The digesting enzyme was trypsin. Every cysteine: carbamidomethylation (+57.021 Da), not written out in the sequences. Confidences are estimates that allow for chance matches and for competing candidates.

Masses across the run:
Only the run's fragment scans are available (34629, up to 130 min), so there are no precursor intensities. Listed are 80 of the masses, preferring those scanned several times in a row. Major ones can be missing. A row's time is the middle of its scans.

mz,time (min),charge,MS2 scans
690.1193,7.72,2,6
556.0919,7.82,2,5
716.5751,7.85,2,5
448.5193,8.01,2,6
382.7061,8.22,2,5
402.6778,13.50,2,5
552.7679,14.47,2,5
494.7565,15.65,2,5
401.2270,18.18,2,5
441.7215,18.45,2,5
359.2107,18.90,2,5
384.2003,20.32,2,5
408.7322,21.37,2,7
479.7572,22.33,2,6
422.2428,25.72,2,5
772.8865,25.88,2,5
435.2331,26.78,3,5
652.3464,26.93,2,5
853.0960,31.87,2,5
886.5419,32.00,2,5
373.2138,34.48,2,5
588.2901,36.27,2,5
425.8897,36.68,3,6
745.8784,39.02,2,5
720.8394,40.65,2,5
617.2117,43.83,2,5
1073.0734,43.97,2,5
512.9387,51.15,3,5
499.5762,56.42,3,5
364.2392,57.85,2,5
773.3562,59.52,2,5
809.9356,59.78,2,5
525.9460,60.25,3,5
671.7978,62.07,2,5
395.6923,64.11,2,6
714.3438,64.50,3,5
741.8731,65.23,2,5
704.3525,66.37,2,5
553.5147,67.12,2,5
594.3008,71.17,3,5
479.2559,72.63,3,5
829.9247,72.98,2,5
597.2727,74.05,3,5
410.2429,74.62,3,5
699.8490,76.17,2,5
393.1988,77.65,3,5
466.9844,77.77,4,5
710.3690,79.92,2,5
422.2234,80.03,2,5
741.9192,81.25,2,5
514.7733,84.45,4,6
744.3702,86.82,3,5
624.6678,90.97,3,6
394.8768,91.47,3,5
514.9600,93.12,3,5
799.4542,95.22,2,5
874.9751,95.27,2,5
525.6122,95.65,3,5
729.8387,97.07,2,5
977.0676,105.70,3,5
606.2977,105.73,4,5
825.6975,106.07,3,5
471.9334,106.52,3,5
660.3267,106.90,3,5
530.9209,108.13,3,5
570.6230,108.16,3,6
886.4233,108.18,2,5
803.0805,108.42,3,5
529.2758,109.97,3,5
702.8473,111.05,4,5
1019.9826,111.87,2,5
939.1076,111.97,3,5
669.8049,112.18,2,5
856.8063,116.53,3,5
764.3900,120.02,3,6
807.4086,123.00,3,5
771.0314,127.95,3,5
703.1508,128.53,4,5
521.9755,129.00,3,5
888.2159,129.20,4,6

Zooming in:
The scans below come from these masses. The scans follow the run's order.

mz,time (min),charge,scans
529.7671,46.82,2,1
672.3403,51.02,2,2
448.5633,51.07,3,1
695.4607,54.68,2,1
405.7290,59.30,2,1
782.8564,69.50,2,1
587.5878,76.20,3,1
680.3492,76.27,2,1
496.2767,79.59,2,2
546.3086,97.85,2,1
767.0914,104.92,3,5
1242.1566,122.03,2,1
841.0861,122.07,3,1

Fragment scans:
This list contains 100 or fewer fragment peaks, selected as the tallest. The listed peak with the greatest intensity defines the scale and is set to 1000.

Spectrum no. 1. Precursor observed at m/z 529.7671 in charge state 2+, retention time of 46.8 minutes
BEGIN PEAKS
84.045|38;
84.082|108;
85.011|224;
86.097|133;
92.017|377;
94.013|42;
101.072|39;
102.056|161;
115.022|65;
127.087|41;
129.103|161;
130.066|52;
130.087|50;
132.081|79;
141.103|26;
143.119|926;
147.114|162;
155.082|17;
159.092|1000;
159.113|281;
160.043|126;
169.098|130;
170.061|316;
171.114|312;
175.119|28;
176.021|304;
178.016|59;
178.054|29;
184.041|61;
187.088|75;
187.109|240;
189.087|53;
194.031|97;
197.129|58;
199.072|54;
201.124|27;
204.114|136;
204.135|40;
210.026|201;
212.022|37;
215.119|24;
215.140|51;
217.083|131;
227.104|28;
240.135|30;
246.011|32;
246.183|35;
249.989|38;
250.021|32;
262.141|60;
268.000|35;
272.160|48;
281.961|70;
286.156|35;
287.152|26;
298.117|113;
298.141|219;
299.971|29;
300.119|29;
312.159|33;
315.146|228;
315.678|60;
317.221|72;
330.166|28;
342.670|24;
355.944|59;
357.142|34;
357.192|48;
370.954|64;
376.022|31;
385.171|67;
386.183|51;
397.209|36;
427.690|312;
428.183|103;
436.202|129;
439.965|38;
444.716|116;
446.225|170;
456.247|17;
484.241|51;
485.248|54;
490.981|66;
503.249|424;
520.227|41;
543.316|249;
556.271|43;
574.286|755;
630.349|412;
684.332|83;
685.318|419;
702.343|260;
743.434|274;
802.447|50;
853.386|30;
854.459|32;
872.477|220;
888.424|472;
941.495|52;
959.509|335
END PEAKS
Fragment assignments: 147.114 (y1 +K); 262.141 (y2 +D); 446.225 (y4 +PS); 503.249 (y5 +G); 574.286 (y6 +A); 702.343 (y7 +Q); 888.424 (y8 +W); 444.716 (y8(2+)); 171.114 (b2 +AV); 357.192 (b3 +W); 485.248 (b4 +Q); 129.103 (y1-H2O); 130.087 (y1-NH3); 556.271 (y6-H2O); 684.332 (y7-H2O); 685.318 (y7-NH3); 342.670 (y7-H2O(2+)); 436.202 (y8-NH3(2+)); 143.119 (a2); 127.087 (int GP-CO); 155.082 (int GP); 286.156 (int VW); 287.152 (int WQ-CO); 300.119 (int PSD); 315.146 (int WQ); 357.142 (int GPSD); 386.183 (int WQA); 84.045 (Imm-Q-NH3); 84.082 (Imm-K-NH3); 101.072 (Imm-Q); 159.092 (Imm-W)
Best candidate: AVWQAGPSDK (0.99)
Looks chimeric with: VSEISPEAVK, 2+, precursor 529.79. Ions: 187.109 (b2); 246.183 (y2); 317.221 (y3); 543.316 (y5); 630.349 (y6); 743.434 (y7); 872.477 (y8); 959.509 (y9)

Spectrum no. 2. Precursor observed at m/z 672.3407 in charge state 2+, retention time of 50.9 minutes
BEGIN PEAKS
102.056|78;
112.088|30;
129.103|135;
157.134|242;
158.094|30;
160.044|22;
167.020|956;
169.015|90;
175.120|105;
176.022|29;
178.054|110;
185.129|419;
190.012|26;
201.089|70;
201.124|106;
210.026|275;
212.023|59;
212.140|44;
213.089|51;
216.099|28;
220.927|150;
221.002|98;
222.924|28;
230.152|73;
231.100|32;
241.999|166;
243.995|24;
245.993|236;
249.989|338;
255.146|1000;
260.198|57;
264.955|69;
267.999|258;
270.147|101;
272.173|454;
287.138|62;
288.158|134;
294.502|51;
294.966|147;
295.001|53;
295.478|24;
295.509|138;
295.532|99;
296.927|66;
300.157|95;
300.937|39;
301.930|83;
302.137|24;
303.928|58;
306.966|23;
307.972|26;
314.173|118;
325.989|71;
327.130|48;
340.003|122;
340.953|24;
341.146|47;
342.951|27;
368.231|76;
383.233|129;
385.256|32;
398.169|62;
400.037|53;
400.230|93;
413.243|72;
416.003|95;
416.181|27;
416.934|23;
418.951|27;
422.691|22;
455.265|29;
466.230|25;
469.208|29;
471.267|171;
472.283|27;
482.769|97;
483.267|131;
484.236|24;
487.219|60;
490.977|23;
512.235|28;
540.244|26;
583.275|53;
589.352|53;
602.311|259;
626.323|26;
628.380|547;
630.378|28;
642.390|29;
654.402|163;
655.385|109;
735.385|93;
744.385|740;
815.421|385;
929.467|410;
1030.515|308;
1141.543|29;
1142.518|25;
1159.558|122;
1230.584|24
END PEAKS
Fragment assignments: 175.120 (y1 +R); 272.173 (y2 +P); 400.230 (y3 +Q); 471.267 (y4 +A); 602.311 (y5 +M); 744.385 (y7 +AA); 815.421 (y8 +A); 929.467 (y9 +N); 1030.515 (y10 +T); 1159.558 (y11 +E); 185.129 (b2 +LA); 314.173 (b3 +E); 158.094 (y1-NH3); 255.146 (y2-NH3); 1141.543 (y11-H2O); 512.235 (b5-NH3); 583.275 (b6-NH3); 157.134 (a2); 201.089 (int AE); 213.089 (int ET-H2O); 216.099 (int TN); 231.100 (int ET); 287.138 (int TNA); 302.137 (int AET); 416.181 (int AETN); 102.056 (Imm-E); 112.088 (Imm-R-NH3)
Best candidate: LAETNAAAMAQPR (0.99)

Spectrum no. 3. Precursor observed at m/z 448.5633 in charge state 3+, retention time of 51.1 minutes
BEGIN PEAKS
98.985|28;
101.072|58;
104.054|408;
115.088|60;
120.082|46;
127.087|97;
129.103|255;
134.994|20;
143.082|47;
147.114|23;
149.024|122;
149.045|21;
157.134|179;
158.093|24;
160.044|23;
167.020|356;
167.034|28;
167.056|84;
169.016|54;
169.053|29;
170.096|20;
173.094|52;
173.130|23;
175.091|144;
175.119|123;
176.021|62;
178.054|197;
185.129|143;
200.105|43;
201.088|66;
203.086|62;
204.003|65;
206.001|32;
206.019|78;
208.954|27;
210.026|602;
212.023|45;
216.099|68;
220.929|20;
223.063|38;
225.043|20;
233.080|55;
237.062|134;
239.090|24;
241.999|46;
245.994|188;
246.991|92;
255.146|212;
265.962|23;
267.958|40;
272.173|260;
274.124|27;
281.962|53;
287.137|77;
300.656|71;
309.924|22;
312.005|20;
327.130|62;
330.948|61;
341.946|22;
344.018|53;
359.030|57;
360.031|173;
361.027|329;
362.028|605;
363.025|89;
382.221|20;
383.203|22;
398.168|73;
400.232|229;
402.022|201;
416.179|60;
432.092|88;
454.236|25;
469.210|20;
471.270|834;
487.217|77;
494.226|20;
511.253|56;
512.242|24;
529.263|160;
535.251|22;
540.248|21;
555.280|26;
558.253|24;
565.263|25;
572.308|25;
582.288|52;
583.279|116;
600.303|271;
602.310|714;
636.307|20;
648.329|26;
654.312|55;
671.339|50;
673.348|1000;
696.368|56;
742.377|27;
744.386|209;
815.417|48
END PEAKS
Same neutral mass as scan 2, at another charge and at about the same time. The peaks in common include scan 2's b2, y1, y2, y3, y4, y5, y7 and y8.
Fragment assignments: 175.119 (y1 +R); 272.173 (y2 +P); 400.232 (y3 +Q); 471.270 (y4 +A); 602.310 (y5 +M); 673.348 (y6 +A); 744.386 (y7 +A); 815.417 (y8 +A); 185.129 (b2 +LA); 529.263 (b5 +ETN); 600.303 (b6 +A); 671.339 (b7 +A); 742.377 (b8 +A); 158.093 (y1-NH3); 255.146 (y2-NH3); 382.221 (y3-H2O); 383.203 (y3-NH3); 511.253 (b5-H2O); 512.242 (b5-NH3); 582.288 (b6-H2O); 583.279 (b6-NH3); 654.312 (b7-NH3); 157.134 (a2); 572.308 (a6); 115.088 (int AA-CO); 143.082 (int AA); 173.094 (int AE-CO); 175.091 (int AM-CO); 200.105 (int AQ); 201.088 (int AE); 203.086 (int AM); 216.099 (int TN); 274.124 (int AAM); 287.137 (int TNA); 416.179 (int AETN); 101.072 (Imm-Q); 104.054 (Imm-M)
Best candidate: LAETNAAAMAQPR (0.99)

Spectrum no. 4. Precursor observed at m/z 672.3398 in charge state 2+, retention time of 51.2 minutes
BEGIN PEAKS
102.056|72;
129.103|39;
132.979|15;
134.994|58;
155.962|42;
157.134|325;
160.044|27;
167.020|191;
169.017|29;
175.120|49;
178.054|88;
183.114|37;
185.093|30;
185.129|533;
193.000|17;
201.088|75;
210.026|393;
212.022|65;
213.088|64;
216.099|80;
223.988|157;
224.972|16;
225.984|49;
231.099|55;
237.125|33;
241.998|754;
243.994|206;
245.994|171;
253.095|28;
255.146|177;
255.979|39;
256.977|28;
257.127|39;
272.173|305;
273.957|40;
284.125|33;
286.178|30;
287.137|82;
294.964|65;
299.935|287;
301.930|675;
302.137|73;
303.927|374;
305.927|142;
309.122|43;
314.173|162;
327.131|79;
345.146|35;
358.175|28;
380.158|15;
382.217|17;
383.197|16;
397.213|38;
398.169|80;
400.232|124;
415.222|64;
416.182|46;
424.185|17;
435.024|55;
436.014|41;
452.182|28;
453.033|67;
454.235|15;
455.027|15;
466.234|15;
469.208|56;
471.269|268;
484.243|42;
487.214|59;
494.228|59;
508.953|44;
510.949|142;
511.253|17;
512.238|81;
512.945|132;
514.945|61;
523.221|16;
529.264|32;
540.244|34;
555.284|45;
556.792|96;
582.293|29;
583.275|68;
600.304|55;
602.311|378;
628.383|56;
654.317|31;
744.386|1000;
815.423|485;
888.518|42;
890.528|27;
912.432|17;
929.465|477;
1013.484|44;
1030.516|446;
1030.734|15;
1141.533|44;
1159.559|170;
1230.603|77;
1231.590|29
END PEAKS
Same precursor as scan 2 and at about the same time. The peaks in common include scan 2's y3, y4, y5, y7, y8, y9, y10 and y11.
Fragment assignments: 175.120 (y1 +R); 272.173 (y2 +P); 400.232 (y3 +Q); 471.269 (y4 +A); 602.311 (y5 +M); 744.386 (y7 +AA); 815.423 (y8 +A); 929.465 (y9 +N); 1030.516 (y10 +T); 1159.559 (y11 +E); 1230.603 (y12 +A); 185.129 (b2 +LA); 314.173 (b3 +E); 415.222 (b4 +T); 529.264 (b5 +N); 600.304 (b6 +A); 255.146 (y2-NH3); 912.432 (y9-NH3); 1013.484 (y10-NH3); 397.213 (b4-H2O); 511.253 (b5-H2O); 512.238 (b5-NH3); 582.293 (b6-H2O); 583.275 (b6-NH3); 654.317 (b7-NH3); 157.134 (a2); 286.178 (a3); 201.088 (int AE); 213.088 (int ET-H2O); 216.099 (int TN); 231.099 (int ET); 257.127 (int NAA); 284.125 (int AET-H2O); 287.137 (int TNA); 302.137 (int AET); 358.175 (int TNAA); 416.182 (int AETN); 102.056 (Imm-E)
Best candidate: LAETNAAAMAQPR (0.99)

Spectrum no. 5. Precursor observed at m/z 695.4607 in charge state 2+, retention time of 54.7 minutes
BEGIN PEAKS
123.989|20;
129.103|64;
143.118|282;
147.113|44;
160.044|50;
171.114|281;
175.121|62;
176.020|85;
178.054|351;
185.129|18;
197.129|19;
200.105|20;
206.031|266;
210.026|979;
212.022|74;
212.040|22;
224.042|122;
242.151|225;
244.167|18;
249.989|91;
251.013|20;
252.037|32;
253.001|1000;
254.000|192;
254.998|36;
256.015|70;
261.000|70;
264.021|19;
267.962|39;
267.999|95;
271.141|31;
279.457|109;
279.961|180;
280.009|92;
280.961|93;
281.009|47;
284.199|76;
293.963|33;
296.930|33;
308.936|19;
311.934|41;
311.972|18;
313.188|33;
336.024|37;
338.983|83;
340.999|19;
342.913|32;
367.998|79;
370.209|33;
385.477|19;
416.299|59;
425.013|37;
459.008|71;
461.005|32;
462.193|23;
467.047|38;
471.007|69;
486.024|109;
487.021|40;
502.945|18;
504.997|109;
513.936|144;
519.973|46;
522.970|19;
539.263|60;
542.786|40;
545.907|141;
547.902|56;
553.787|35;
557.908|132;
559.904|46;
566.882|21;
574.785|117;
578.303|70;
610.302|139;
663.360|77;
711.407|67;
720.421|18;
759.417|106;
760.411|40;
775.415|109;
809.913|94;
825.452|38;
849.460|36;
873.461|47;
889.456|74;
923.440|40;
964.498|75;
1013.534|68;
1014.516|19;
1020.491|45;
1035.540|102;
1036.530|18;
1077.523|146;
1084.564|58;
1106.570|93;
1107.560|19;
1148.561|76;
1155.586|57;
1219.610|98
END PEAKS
Fragment assignments: -
Best candidate: no confident match
Part of the spectrum fits: AVAAGMNPM[Oxidation]DLKR, 2+, precursor 695.35. Ions: 171.114 (b2); 175.121 (y1); 242.151 (b3); 313.188 (b4); 370.209 (b5); 416.299 (y3); 775.415 (y6); 889.456 (y7); 1020.491 (y8); 1077.523 (y9); 1148.561 (y10)

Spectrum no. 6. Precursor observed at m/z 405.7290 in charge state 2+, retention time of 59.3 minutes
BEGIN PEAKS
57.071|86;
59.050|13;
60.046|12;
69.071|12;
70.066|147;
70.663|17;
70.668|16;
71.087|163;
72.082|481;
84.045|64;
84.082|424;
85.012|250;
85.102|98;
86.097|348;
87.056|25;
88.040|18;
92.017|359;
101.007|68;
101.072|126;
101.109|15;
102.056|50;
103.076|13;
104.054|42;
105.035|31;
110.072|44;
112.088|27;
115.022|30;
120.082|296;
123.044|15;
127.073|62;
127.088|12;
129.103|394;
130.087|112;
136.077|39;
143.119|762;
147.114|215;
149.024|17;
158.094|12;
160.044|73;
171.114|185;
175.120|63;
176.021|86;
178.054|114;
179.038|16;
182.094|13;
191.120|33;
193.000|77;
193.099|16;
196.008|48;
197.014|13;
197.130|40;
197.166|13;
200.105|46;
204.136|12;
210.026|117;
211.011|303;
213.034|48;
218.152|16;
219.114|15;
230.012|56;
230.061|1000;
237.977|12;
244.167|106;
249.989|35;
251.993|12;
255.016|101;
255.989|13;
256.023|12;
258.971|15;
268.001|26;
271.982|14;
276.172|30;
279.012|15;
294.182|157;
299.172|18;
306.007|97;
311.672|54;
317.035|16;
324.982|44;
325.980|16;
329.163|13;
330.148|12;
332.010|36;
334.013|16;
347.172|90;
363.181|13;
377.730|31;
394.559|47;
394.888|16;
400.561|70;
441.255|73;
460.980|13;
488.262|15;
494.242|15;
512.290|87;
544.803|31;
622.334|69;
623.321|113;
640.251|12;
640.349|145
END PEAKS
Fragment assignments: 147.114 (y1 +K); 294.182 (y2 +F); 441.255 (y3 +F); 512.290 (y4 +A); 640.349 (y5 +Q); 171.114 (b2 +AV); 299.172 (b3 +Q); 129.103 (y1-H2O); 130.087 (y1-NH3); 276.172 (y2-H2O); 623.321 (y5-NH3); 143.119 (a2); 347.172 (int QAF); 494.242 (int QAFF); 72.082 (Imm-V); 84.045 (Imm-Q-NH3); 84.082 (Imm-K-NH3); 101.072 (Imm-Q); 101.109 (Imm-K); 120.082 (Imm-F)
Best candidate: AVQAFFK (0.98)

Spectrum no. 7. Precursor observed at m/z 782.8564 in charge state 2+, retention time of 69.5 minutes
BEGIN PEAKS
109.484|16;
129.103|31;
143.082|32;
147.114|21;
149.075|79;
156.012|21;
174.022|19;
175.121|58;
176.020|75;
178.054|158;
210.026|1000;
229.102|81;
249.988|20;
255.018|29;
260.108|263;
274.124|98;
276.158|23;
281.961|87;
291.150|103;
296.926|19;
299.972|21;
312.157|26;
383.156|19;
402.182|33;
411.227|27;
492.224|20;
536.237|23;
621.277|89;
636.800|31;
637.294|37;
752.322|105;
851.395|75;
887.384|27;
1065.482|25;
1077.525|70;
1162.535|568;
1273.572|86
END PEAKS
Fragment assignments: 147.114 (y1 +K); 276.158 (y2 +E); 621.277 (y5 +TED); 752.322 (y6 +M); 851.395 (y7 +V); 1065.482 (y9 +DV); 1162.535 (y10 +P); 143.082 (b2 +AA); 274.124 (b3 +M); 402.182 (b4 +Q); 129.103 (y1-H2O); 1273.572 (y11-NH3); 636.800 (y11-H2O(2+)); 637.294 (y11-NH3(2+)); 312.157 (int PDV); 411.227 (int PDVV)
Best candidate: AAMQPDVVMTEDEK via the M+1 peak (0.99)

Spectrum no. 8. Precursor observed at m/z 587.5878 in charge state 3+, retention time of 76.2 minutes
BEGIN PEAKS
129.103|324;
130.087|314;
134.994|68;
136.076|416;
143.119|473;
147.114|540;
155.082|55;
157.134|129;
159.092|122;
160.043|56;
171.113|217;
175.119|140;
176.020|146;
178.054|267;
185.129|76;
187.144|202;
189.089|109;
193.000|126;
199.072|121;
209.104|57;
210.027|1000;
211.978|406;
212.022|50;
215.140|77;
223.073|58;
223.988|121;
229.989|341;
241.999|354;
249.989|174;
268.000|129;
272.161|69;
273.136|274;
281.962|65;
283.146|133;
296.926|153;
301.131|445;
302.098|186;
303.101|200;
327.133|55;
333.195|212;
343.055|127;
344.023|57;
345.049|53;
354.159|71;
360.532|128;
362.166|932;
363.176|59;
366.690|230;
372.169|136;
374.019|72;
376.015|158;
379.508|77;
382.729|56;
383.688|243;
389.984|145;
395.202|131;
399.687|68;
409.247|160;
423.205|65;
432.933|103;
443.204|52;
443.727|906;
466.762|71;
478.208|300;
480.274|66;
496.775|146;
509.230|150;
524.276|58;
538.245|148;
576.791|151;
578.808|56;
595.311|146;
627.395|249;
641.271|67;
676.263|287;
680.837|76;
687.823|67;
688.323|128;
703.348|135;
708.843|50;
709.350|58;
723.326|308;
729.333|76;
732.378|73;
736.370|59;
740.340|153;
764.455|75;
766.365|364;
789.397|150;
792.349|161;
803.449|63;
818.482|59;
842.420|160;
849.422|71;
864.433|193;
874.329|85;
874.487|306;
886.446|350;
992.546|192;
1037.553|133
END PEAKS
Fragment assignments: -
Best candidate: unknown

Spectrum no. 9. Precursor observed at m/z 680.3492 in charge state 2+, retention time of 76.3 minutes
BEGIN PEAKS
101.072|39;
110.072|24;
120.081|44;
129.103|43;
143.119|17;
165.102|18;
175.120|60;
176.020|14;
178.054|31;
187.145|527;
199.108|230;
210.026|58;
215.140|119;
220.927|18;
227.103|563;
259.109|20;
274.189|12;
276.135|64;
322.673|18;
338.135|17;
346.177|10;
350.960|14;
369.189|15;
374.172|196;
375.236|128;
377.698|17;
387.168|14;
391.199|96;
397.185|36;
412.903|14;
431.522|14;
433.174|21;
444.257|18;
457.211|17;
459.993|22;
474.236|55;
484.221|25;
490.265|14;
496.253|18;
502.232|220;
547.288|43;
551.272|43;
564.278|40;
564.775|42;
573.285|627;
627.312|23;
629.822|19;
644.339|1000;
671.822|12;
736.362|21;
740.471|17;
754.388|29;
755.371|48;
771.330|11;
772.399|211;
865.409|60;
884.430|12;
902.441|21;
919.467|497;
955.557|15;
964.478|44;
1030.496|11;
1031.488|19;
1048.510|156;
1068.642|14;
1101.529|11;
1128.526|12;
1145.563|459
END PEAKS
Fragment assignments: 175.120 (y1 +R); 274.189 (y2 +V); 375.236 (y3 +T); 490.265 (y4 +D); 547.288 (y5 +G); 644.339 (y6 +P); 322.673 (y6(2+)); 772.399 (y7 +Q); 919.467 (y8 +F); 1048.510 (y9 +E); 1145.563 (y10 +P); 573.285 (y10(2+)); 629.822 (y11(2+) +L); 215.140 (b2 +TL); 627.312 (y6-NH3); 754.388 (y7-H2O); 755.371 (y7-NH3); 377.698 (y7-H2O(2+)); 902.441 (y8-NH3); 1030.496 (y9-H2O); 1031.488 (y9-NH3); 564.278 (y10-H2O(2+)); 564.775 (y10-NH3(2+)); 187.145 (a2); 199.108 (int PE-CO); 227.103 (int PE); 276.135 (int FQ); 374.172 (int PEF); 502.232 (int PEFQ); 101.072 (Imm-Q); 120.081 (Imm-F)
Best candidate: TLPEFQPGDTVR (0.99)

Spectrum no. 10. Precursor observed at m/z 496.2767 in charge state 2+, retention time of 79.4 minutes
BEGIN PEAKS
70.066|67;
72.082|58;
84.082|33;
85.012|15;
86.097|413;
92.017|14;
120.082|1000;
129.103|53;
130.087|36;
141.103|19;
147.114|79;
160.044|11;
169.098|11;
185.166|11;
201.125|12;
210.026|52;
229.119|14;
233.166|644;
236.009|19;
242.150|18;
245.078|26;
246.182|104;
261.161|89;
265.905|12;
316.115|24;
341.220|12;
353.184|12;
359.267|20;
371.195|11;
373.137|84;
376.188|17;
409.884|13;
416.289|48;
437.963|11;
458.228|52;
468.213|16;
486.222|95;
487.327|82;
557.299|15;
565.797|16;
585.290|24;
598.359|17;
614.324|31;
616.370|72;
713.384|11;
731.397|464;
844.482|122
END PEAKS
Fragment assignments: 147.114 (y1 +K); 246.182 (y2 +V); 359.267 (y3 +L); 416.289 (y4 +G); 487.327 (y5 +A); 616.370 (y6 +E); 731.397 (y7 +D); 844.482 (y8 +L); 261.161 (b2 +FL); 376.188 (b3 +D); 129.103 (y1-H2O); 130.087 (y1-NH3); 598.359 (y6-H2O); 713.384 (y7-H2O); 233.166 (a2); 201.125 (int LD-CO); 229.119 (int LD); 242.150 (int AGL); 245.078 (int DE); 316.115 (int DEA); 341.220 (int AGLV); 371.195 (int EAGL); 373.137 (int DEAG); 72.082 (Imm-V); 84.082 (Imm-K-NH3); 86.097 (Imm-L/I); 120.082 (Imm-F)
Best candidate: FLDEAGLVK (0.50); alternatively FLDEAGIVK (0.50)
I/L variants: identical fragment masses.

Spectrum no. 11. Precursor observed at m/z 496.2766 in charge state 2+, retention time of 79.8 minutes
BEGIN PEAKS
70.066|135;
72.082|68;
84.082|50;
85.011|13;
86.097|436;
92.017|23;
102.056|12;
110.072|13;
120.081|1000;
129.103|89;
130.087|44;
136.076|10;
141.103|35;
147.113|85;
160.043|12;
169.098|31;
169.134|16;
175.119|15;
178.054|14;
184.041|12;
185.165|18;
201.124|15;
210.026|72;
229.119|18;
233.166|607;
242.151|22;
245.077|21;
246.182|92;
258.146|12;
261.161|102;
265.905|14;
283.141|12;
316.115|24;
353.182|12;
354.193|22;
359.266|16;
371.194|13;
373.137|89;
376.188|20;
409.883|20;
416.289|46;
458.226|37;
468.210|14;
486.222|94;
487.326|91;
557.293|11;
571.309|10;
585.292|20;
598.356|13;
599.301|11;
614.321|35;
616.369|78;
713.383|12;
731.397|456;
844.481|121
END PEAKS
Fragment assignments: 147.113 (y1 +K); 246.182 (y2 +V); 359.266 (y3 +L); 416.289 (y4 +G); 487.326 (y5 +A); 616.369 (y6 +E); 731.397 (y7 +D); 844.481 (y8 +L); 261.161 (b2 +FL); 376.188 (b3 +D); 129.103 (y1-H2O); 130.087 (y1-NH3); 598.356 (y6-H2O); 713.383 (y7-H2O); 233.166 (a2); 201.124 (int LD-CO); 229.119 (int LD); 242.151 (int AGL); 245.077 (int DE); 316.115 (int DEA); 371.194 (int EAGL); 373.137 (int DEAG); 72.082 (Imm-V); 84.082 (Imm-K-NH3); 86.097 (Imm-L/I); 102.056 (Imm-E); 120.081 (Imm-F)
Best candidate: FLDEAGLVK (0.50); alternatively FLDEAGIVK (0.50)
I/L variants: identical fragment masses.

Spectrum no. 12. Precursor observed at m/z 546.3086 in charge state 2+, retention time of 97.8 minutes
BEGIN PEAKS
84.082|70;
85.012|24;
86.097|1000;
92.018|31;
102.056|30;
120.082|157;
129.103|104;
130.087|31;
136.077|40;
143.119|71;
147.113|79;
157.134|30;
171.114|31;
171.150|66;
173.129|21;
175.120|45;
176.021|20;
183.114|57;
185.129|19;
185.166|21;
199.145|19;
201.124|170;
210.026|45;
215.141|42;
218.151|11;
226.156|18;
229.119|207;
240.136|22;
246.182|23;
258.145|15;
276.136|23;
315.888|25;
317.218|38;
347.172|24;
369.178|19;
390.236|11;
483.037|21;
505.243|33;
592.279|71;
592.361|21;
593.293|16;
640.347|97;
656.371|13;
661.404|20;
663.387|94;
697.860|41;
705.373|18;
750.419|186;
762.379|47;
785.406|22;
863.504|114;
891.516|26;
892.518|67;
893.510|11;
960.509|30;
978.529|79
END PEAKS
Fragment assignments: 147.113 (y1 +K); 246.182 (y2 +V); 317.218 (y3 +A); 663.387 (y6 +AFQ); 750.419 (y7 +S); 863.504 (y8 +L); 978.529 (y9 +D); 229.119 (b2 +LD); 129.103 (y1-H2O); 130.087 (y1-NH3); 201.124 (a2); 143.119 (int AV-CO); 171.114 (int AV); 276.136 (int FQ); 347.172 (int AFQ); 84.082 (Imm-K-NH3); 86.097 (Imm-L/I); 120.082 (Imm-F)
Best candidate: LDLSAFQAVK (0.99)

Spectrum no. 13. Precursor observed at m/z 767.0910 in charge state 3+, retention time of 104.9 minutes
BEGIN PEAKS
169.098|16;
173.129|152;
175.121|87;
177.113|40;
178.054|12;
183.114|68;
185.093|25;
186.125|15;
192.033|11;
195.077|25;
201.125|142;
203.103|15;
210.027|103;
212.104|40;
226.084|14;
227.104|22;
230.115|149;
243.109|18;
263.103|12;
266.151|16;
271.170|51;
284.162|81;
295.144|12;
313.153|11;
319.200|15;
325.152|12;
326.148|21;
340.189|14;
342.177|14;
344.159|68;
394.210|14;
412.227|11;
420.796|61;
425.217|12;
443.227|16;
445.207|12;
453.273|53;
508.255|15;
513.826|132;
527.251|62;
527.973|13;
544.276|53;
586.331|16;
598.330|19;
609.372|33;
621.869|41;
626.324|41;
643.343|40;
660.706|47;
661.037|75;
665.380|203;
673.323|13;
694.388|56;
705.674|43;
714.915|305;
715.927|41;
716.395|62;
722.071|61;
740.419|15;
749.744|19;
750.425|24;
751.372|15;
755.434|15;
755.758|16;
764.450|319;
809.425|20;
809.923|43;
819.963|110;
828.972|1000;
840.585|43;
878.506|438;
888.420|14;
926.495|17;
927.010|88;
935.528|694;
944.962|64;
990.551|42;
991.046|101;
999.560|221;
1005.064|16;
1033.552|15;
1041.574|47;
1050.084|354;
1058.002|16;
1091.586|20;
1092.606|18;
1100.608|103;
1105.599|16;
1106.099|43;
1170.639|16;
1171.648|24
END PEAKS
Fragment assignments: 175.121 (y1 +R); 840.585 (y7); 420.796 (y7(2+)); 513.826 (y9(2+) +AD); 621.869 (y11(2+) +TD); 665.380 (y12(2+) +S); 714.915 (y13(2+) +V); 764.450 (y14(2+) +V); 828.972 (y15(2+) +E); 878.506 (y16(2+) +V); 935.528 (y17(2+) +N); 999.560 (y18(2+) +Q); 1050.084 (y19(2+) +T); 1100.608 (y20(2+) +T); 201.125 (b2 +VT); 544.276 (b5 +TQN); 643.343 (b6 +V); 819.963 (y15-H2O(2+)); 927.010 (y17-NH3(2+)); 990.551 (y18-H2O(2+)); 991.046 (y18-NH3(2+)); 1041.574 (y19-NH3(2+)); 183.114 (b2-H2O); 284.162 (b3-H2O); 527.251 (b5-NH3); 626.324 (b6-NH3); 173.129 (a2); 185.093 (int TT-H2O); 203.103 (int TT); 212.104 (int TQ-H2O); 230.115 (int TQ); 243.109 (int QN); 326.148 (int TQN-H2O); 342.177 (int QNV); 344.159 (int TQN); 443.227 (int TQNV); 445.207 (int TTQN)
Best candidate: VTTQNVEVVSTDADRGLILIR (0.99)

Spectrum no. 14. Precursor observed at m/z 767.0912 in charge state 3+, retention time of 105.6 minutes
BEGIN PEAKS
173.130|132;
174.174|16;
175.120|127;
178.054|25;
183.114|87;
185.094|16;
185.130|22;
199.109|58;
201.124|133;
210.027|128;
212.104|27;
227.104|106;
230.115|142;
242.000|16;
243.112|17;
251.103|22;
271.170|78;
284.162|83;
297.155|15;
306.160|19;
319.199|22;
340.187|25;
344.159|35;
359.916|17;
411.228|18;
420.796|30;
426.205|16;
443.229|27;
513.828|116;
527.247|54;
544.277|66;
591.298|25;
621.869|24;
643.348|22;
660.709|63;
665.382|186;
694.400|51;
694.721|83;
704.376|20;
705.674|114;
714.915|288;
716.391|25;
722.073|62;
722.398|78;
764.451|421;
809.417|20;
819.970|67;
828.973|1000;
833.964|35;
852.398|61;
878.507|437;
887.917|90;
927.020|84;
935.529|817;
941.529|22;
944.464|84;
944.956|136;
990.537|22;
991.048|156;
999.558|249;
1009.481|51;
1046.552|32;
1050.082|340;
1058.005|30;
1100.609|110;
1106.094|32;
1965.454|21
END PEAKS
Same precursor as scan 13. Shared peaks include that scan's y13(2+), y14(2+), y15(2+), y16(2+), y17(2+), y18(2+), y19(2+) and y20(2+).
Fragment assignments: 175.120 (y1 +R); 420.796 (y7(2+)); 513.828 (y9(2+) +AD); 621.869 (y11(2+) +TD); 665.382 (y12(2+) +S); 714.915 (y13(2+) +V); 764.451 (y14(2+) +V); 828.973 (y15(2+) +E); 878.507 (y16(2+) +V); 935.529 (y17(2+) +N); 999.558 (y18(2+) +Q); 1050.082 (y19(2+) +T); 1100.609 (y20(2+) +T); 201.124 (b2 +VT); 544.277 (b5 +TQN); 643.348 (b6 +V); 819.970 (y15-H2O(2+)); 927.020 (y17-NH3(2+)); 991.048 (y18-NH3(2+)); 183.114 (b2-H2O); 284.162 (b3-H2O); 527.247 (b5-NH3); 173.130 (a2); 212.104 (int TQ-H2O); 230.115 (int TQ); 243.112 (int QN); 344.159 (int TQN); 443.229 (int TQNV)
Best candidate: VTTQNVEVVSTDADRGLILIR (0.99)

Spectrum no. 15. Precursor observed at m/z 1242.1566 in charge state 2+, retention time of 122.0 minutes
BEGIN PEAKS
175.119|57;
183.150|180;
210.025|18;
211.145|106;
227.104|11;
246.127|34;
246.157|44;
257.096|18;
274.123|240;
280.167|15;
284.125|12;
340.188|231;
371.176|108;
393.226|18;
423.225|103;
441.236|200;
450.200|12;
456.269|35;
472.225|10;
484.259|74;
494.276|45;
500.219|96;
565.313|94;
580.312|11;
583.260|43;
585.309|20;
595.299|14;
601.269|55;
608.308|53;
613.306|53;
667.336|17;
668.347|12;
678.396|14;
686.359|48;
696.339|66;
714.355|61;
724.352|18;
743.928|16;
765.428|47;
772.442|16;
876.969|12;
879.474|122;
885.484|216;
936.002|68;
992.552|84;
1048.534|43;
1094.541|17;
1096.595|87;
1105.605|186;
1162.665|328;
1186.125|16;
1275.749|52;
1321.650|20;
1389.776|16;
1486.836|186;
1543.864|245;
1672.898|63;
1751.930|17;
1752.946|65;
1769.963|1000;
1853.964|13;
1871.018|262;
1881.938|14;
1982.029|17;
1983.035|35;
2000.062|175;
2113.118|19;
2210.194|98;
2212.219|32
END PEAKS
Fragment assignments: 175.119 (y1 +R); 246.157 (y2 +A); 393.226 (y3 +F); 494.276 (y4 +T); 565.313 (y5 +A); 678.396 (y6 +L); 765.428 (y7 +S); 879.474 (y8 +N); 992.552 (y9 +I); 1162.665 (y11 +GL); 1275.749 (y12 +I); 1389.776 (y13 +N); 1486.836 (y14 +P); 743.928 (y14(2+)); 1543.864 (y15 +G); 772.442 (y15(2+)); 1672.898 (y16 +E); 1769.963 (y17 +P); 885.484 (y17(2+)); 1871.018 (y18 +T); 936.002 (y18(2+)); 2000.062 (y19 +E); 2113.118 (y20 +I); 2210.194 (y21 +P); 1105.605 (y21(2+)); 274.123 (b2 +IC); 371.176 (b3 +P); 484.259 (b4 +I); 613.306 (b5 +E); 714.355 (b6 +T); 1321.650 (b12); 1751.930 (y17-H2O); 1752.946 (y17-NH3); 876.969 (y17-NH3(2+)); 1853.964 (y18-NH3); 1982.029 (y19-H2O); 1983.035 (y19-NH3); 1096.595 (y21-H2O(2+)); 595.299 (b5-H2O); 696.339 (b6-H2O); 246.127 (a2); 456.269 (a4); 585.309 (a5); 686.359 (a6); 183.150 (int PI-CO); 211.145 (int PI); 227.104 (int PE); 284.125 (int PEG); 340.188 (int PIE); 441.236 (int PIET); 500.219 (int CPIE); 608.308 (int PEGPNI); 667.336 (int PIETPE)
Best candidate: ICPIETPEGPNIGLINSLATFAR (0.99)

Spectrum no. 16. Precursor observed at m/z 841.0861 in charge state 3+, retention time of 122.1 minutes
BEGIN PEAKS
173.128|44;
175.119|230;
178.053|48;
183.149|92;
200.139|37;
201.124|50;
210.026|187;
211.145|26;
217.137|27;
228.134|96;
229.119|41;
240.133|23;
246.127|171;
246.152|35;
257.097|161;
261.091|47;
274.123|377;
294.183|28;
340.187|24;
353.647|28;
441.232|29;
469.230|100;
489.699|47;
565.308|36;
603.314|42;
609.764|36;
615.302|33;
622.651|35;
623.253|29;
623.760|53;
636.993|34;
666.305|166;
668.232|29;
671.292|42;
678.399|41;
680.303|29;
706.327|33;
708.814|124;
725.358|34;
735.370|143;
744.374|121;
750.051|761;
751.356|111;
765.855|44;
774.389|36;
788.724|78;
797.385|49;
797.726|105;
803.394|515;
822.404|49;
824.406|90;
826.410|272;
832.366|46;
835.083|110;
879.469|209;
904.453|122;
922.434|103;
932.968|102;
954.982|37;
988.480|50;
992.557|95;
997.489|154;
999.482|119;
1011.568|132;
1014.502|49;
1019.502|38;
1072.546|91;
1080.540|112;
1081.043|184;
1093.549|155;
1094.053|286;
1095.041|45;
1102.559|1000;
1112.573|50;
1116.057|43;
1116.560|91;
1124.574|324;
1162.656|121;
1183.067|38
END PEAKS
Compared with scan 15, this peptide measures about 37.94 Da heavier. Recurring here: scan 15's b2, y1, y2, y5, y6, y8, y9 and y11. Moved by the same mass, divided by the ion's charge: that scan's y17(2+) to 904.453, y18(2+) to 954.982, y21(2+) to 1124.574.
Fragment assignments: 175.119 (y1 +R); 246.152 (y2 +A); 565.308 (y5 +ATF); 678.399 (y6 +L); 879.469 (y8 +NS); 992.557 (y9 +I); 1162.656 (y11 +GL); 904.453 (y17(2+)); 954.982 (y18(2+) +T); 1019.502 (y19(2+) +E); 1124.574 (y21(2+) +PI); 750.051 (y21(3+)); 803.394 (y22(3+) +C); 274.123 (b2 +IC); 1116.057 (y21-NH3(2+)); 246.127 (a2); 835.083 (parent-H2O(3+)); 340.187 (int PIE); 441.232 (int PIET); 1116.560 (y21-NH3(2+) iso1)
Best candidate: ICPIETPEGPNIGLINSLATFAR plus a calcium ion in place of two protons (+37.947 Da), site not determined (0.90)

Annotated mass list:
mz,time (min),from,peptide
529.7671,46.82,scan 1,AVWQAGPSDK
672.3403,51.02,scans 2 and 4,LAETNAAAMAQPR
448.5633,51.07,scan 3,LAETNAAAMAQPR
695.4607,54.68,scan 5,not assigned
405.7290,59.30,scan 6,AVQAFFK
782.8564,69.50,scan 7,AAMQPDVVMTEDEK via the M+1 peak
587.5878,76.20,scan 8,not assigned
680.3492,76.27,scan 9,TLPEFQPGDTVR
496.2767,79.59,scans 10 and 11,FLDEAGLVK (I or L uncertain)
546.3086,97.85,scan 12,LDLSAFQAVK
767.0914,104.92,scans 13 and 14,VTTQNVEVVSTDADRGLILIR
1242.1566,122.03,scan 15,ICPIETPEGPNIGLINSLATFAR
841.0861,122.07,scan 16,ICPIETPEGPNIGLINSLATFAR with a calcium ion in place of two protons (+37.947 Da) (unlocalised)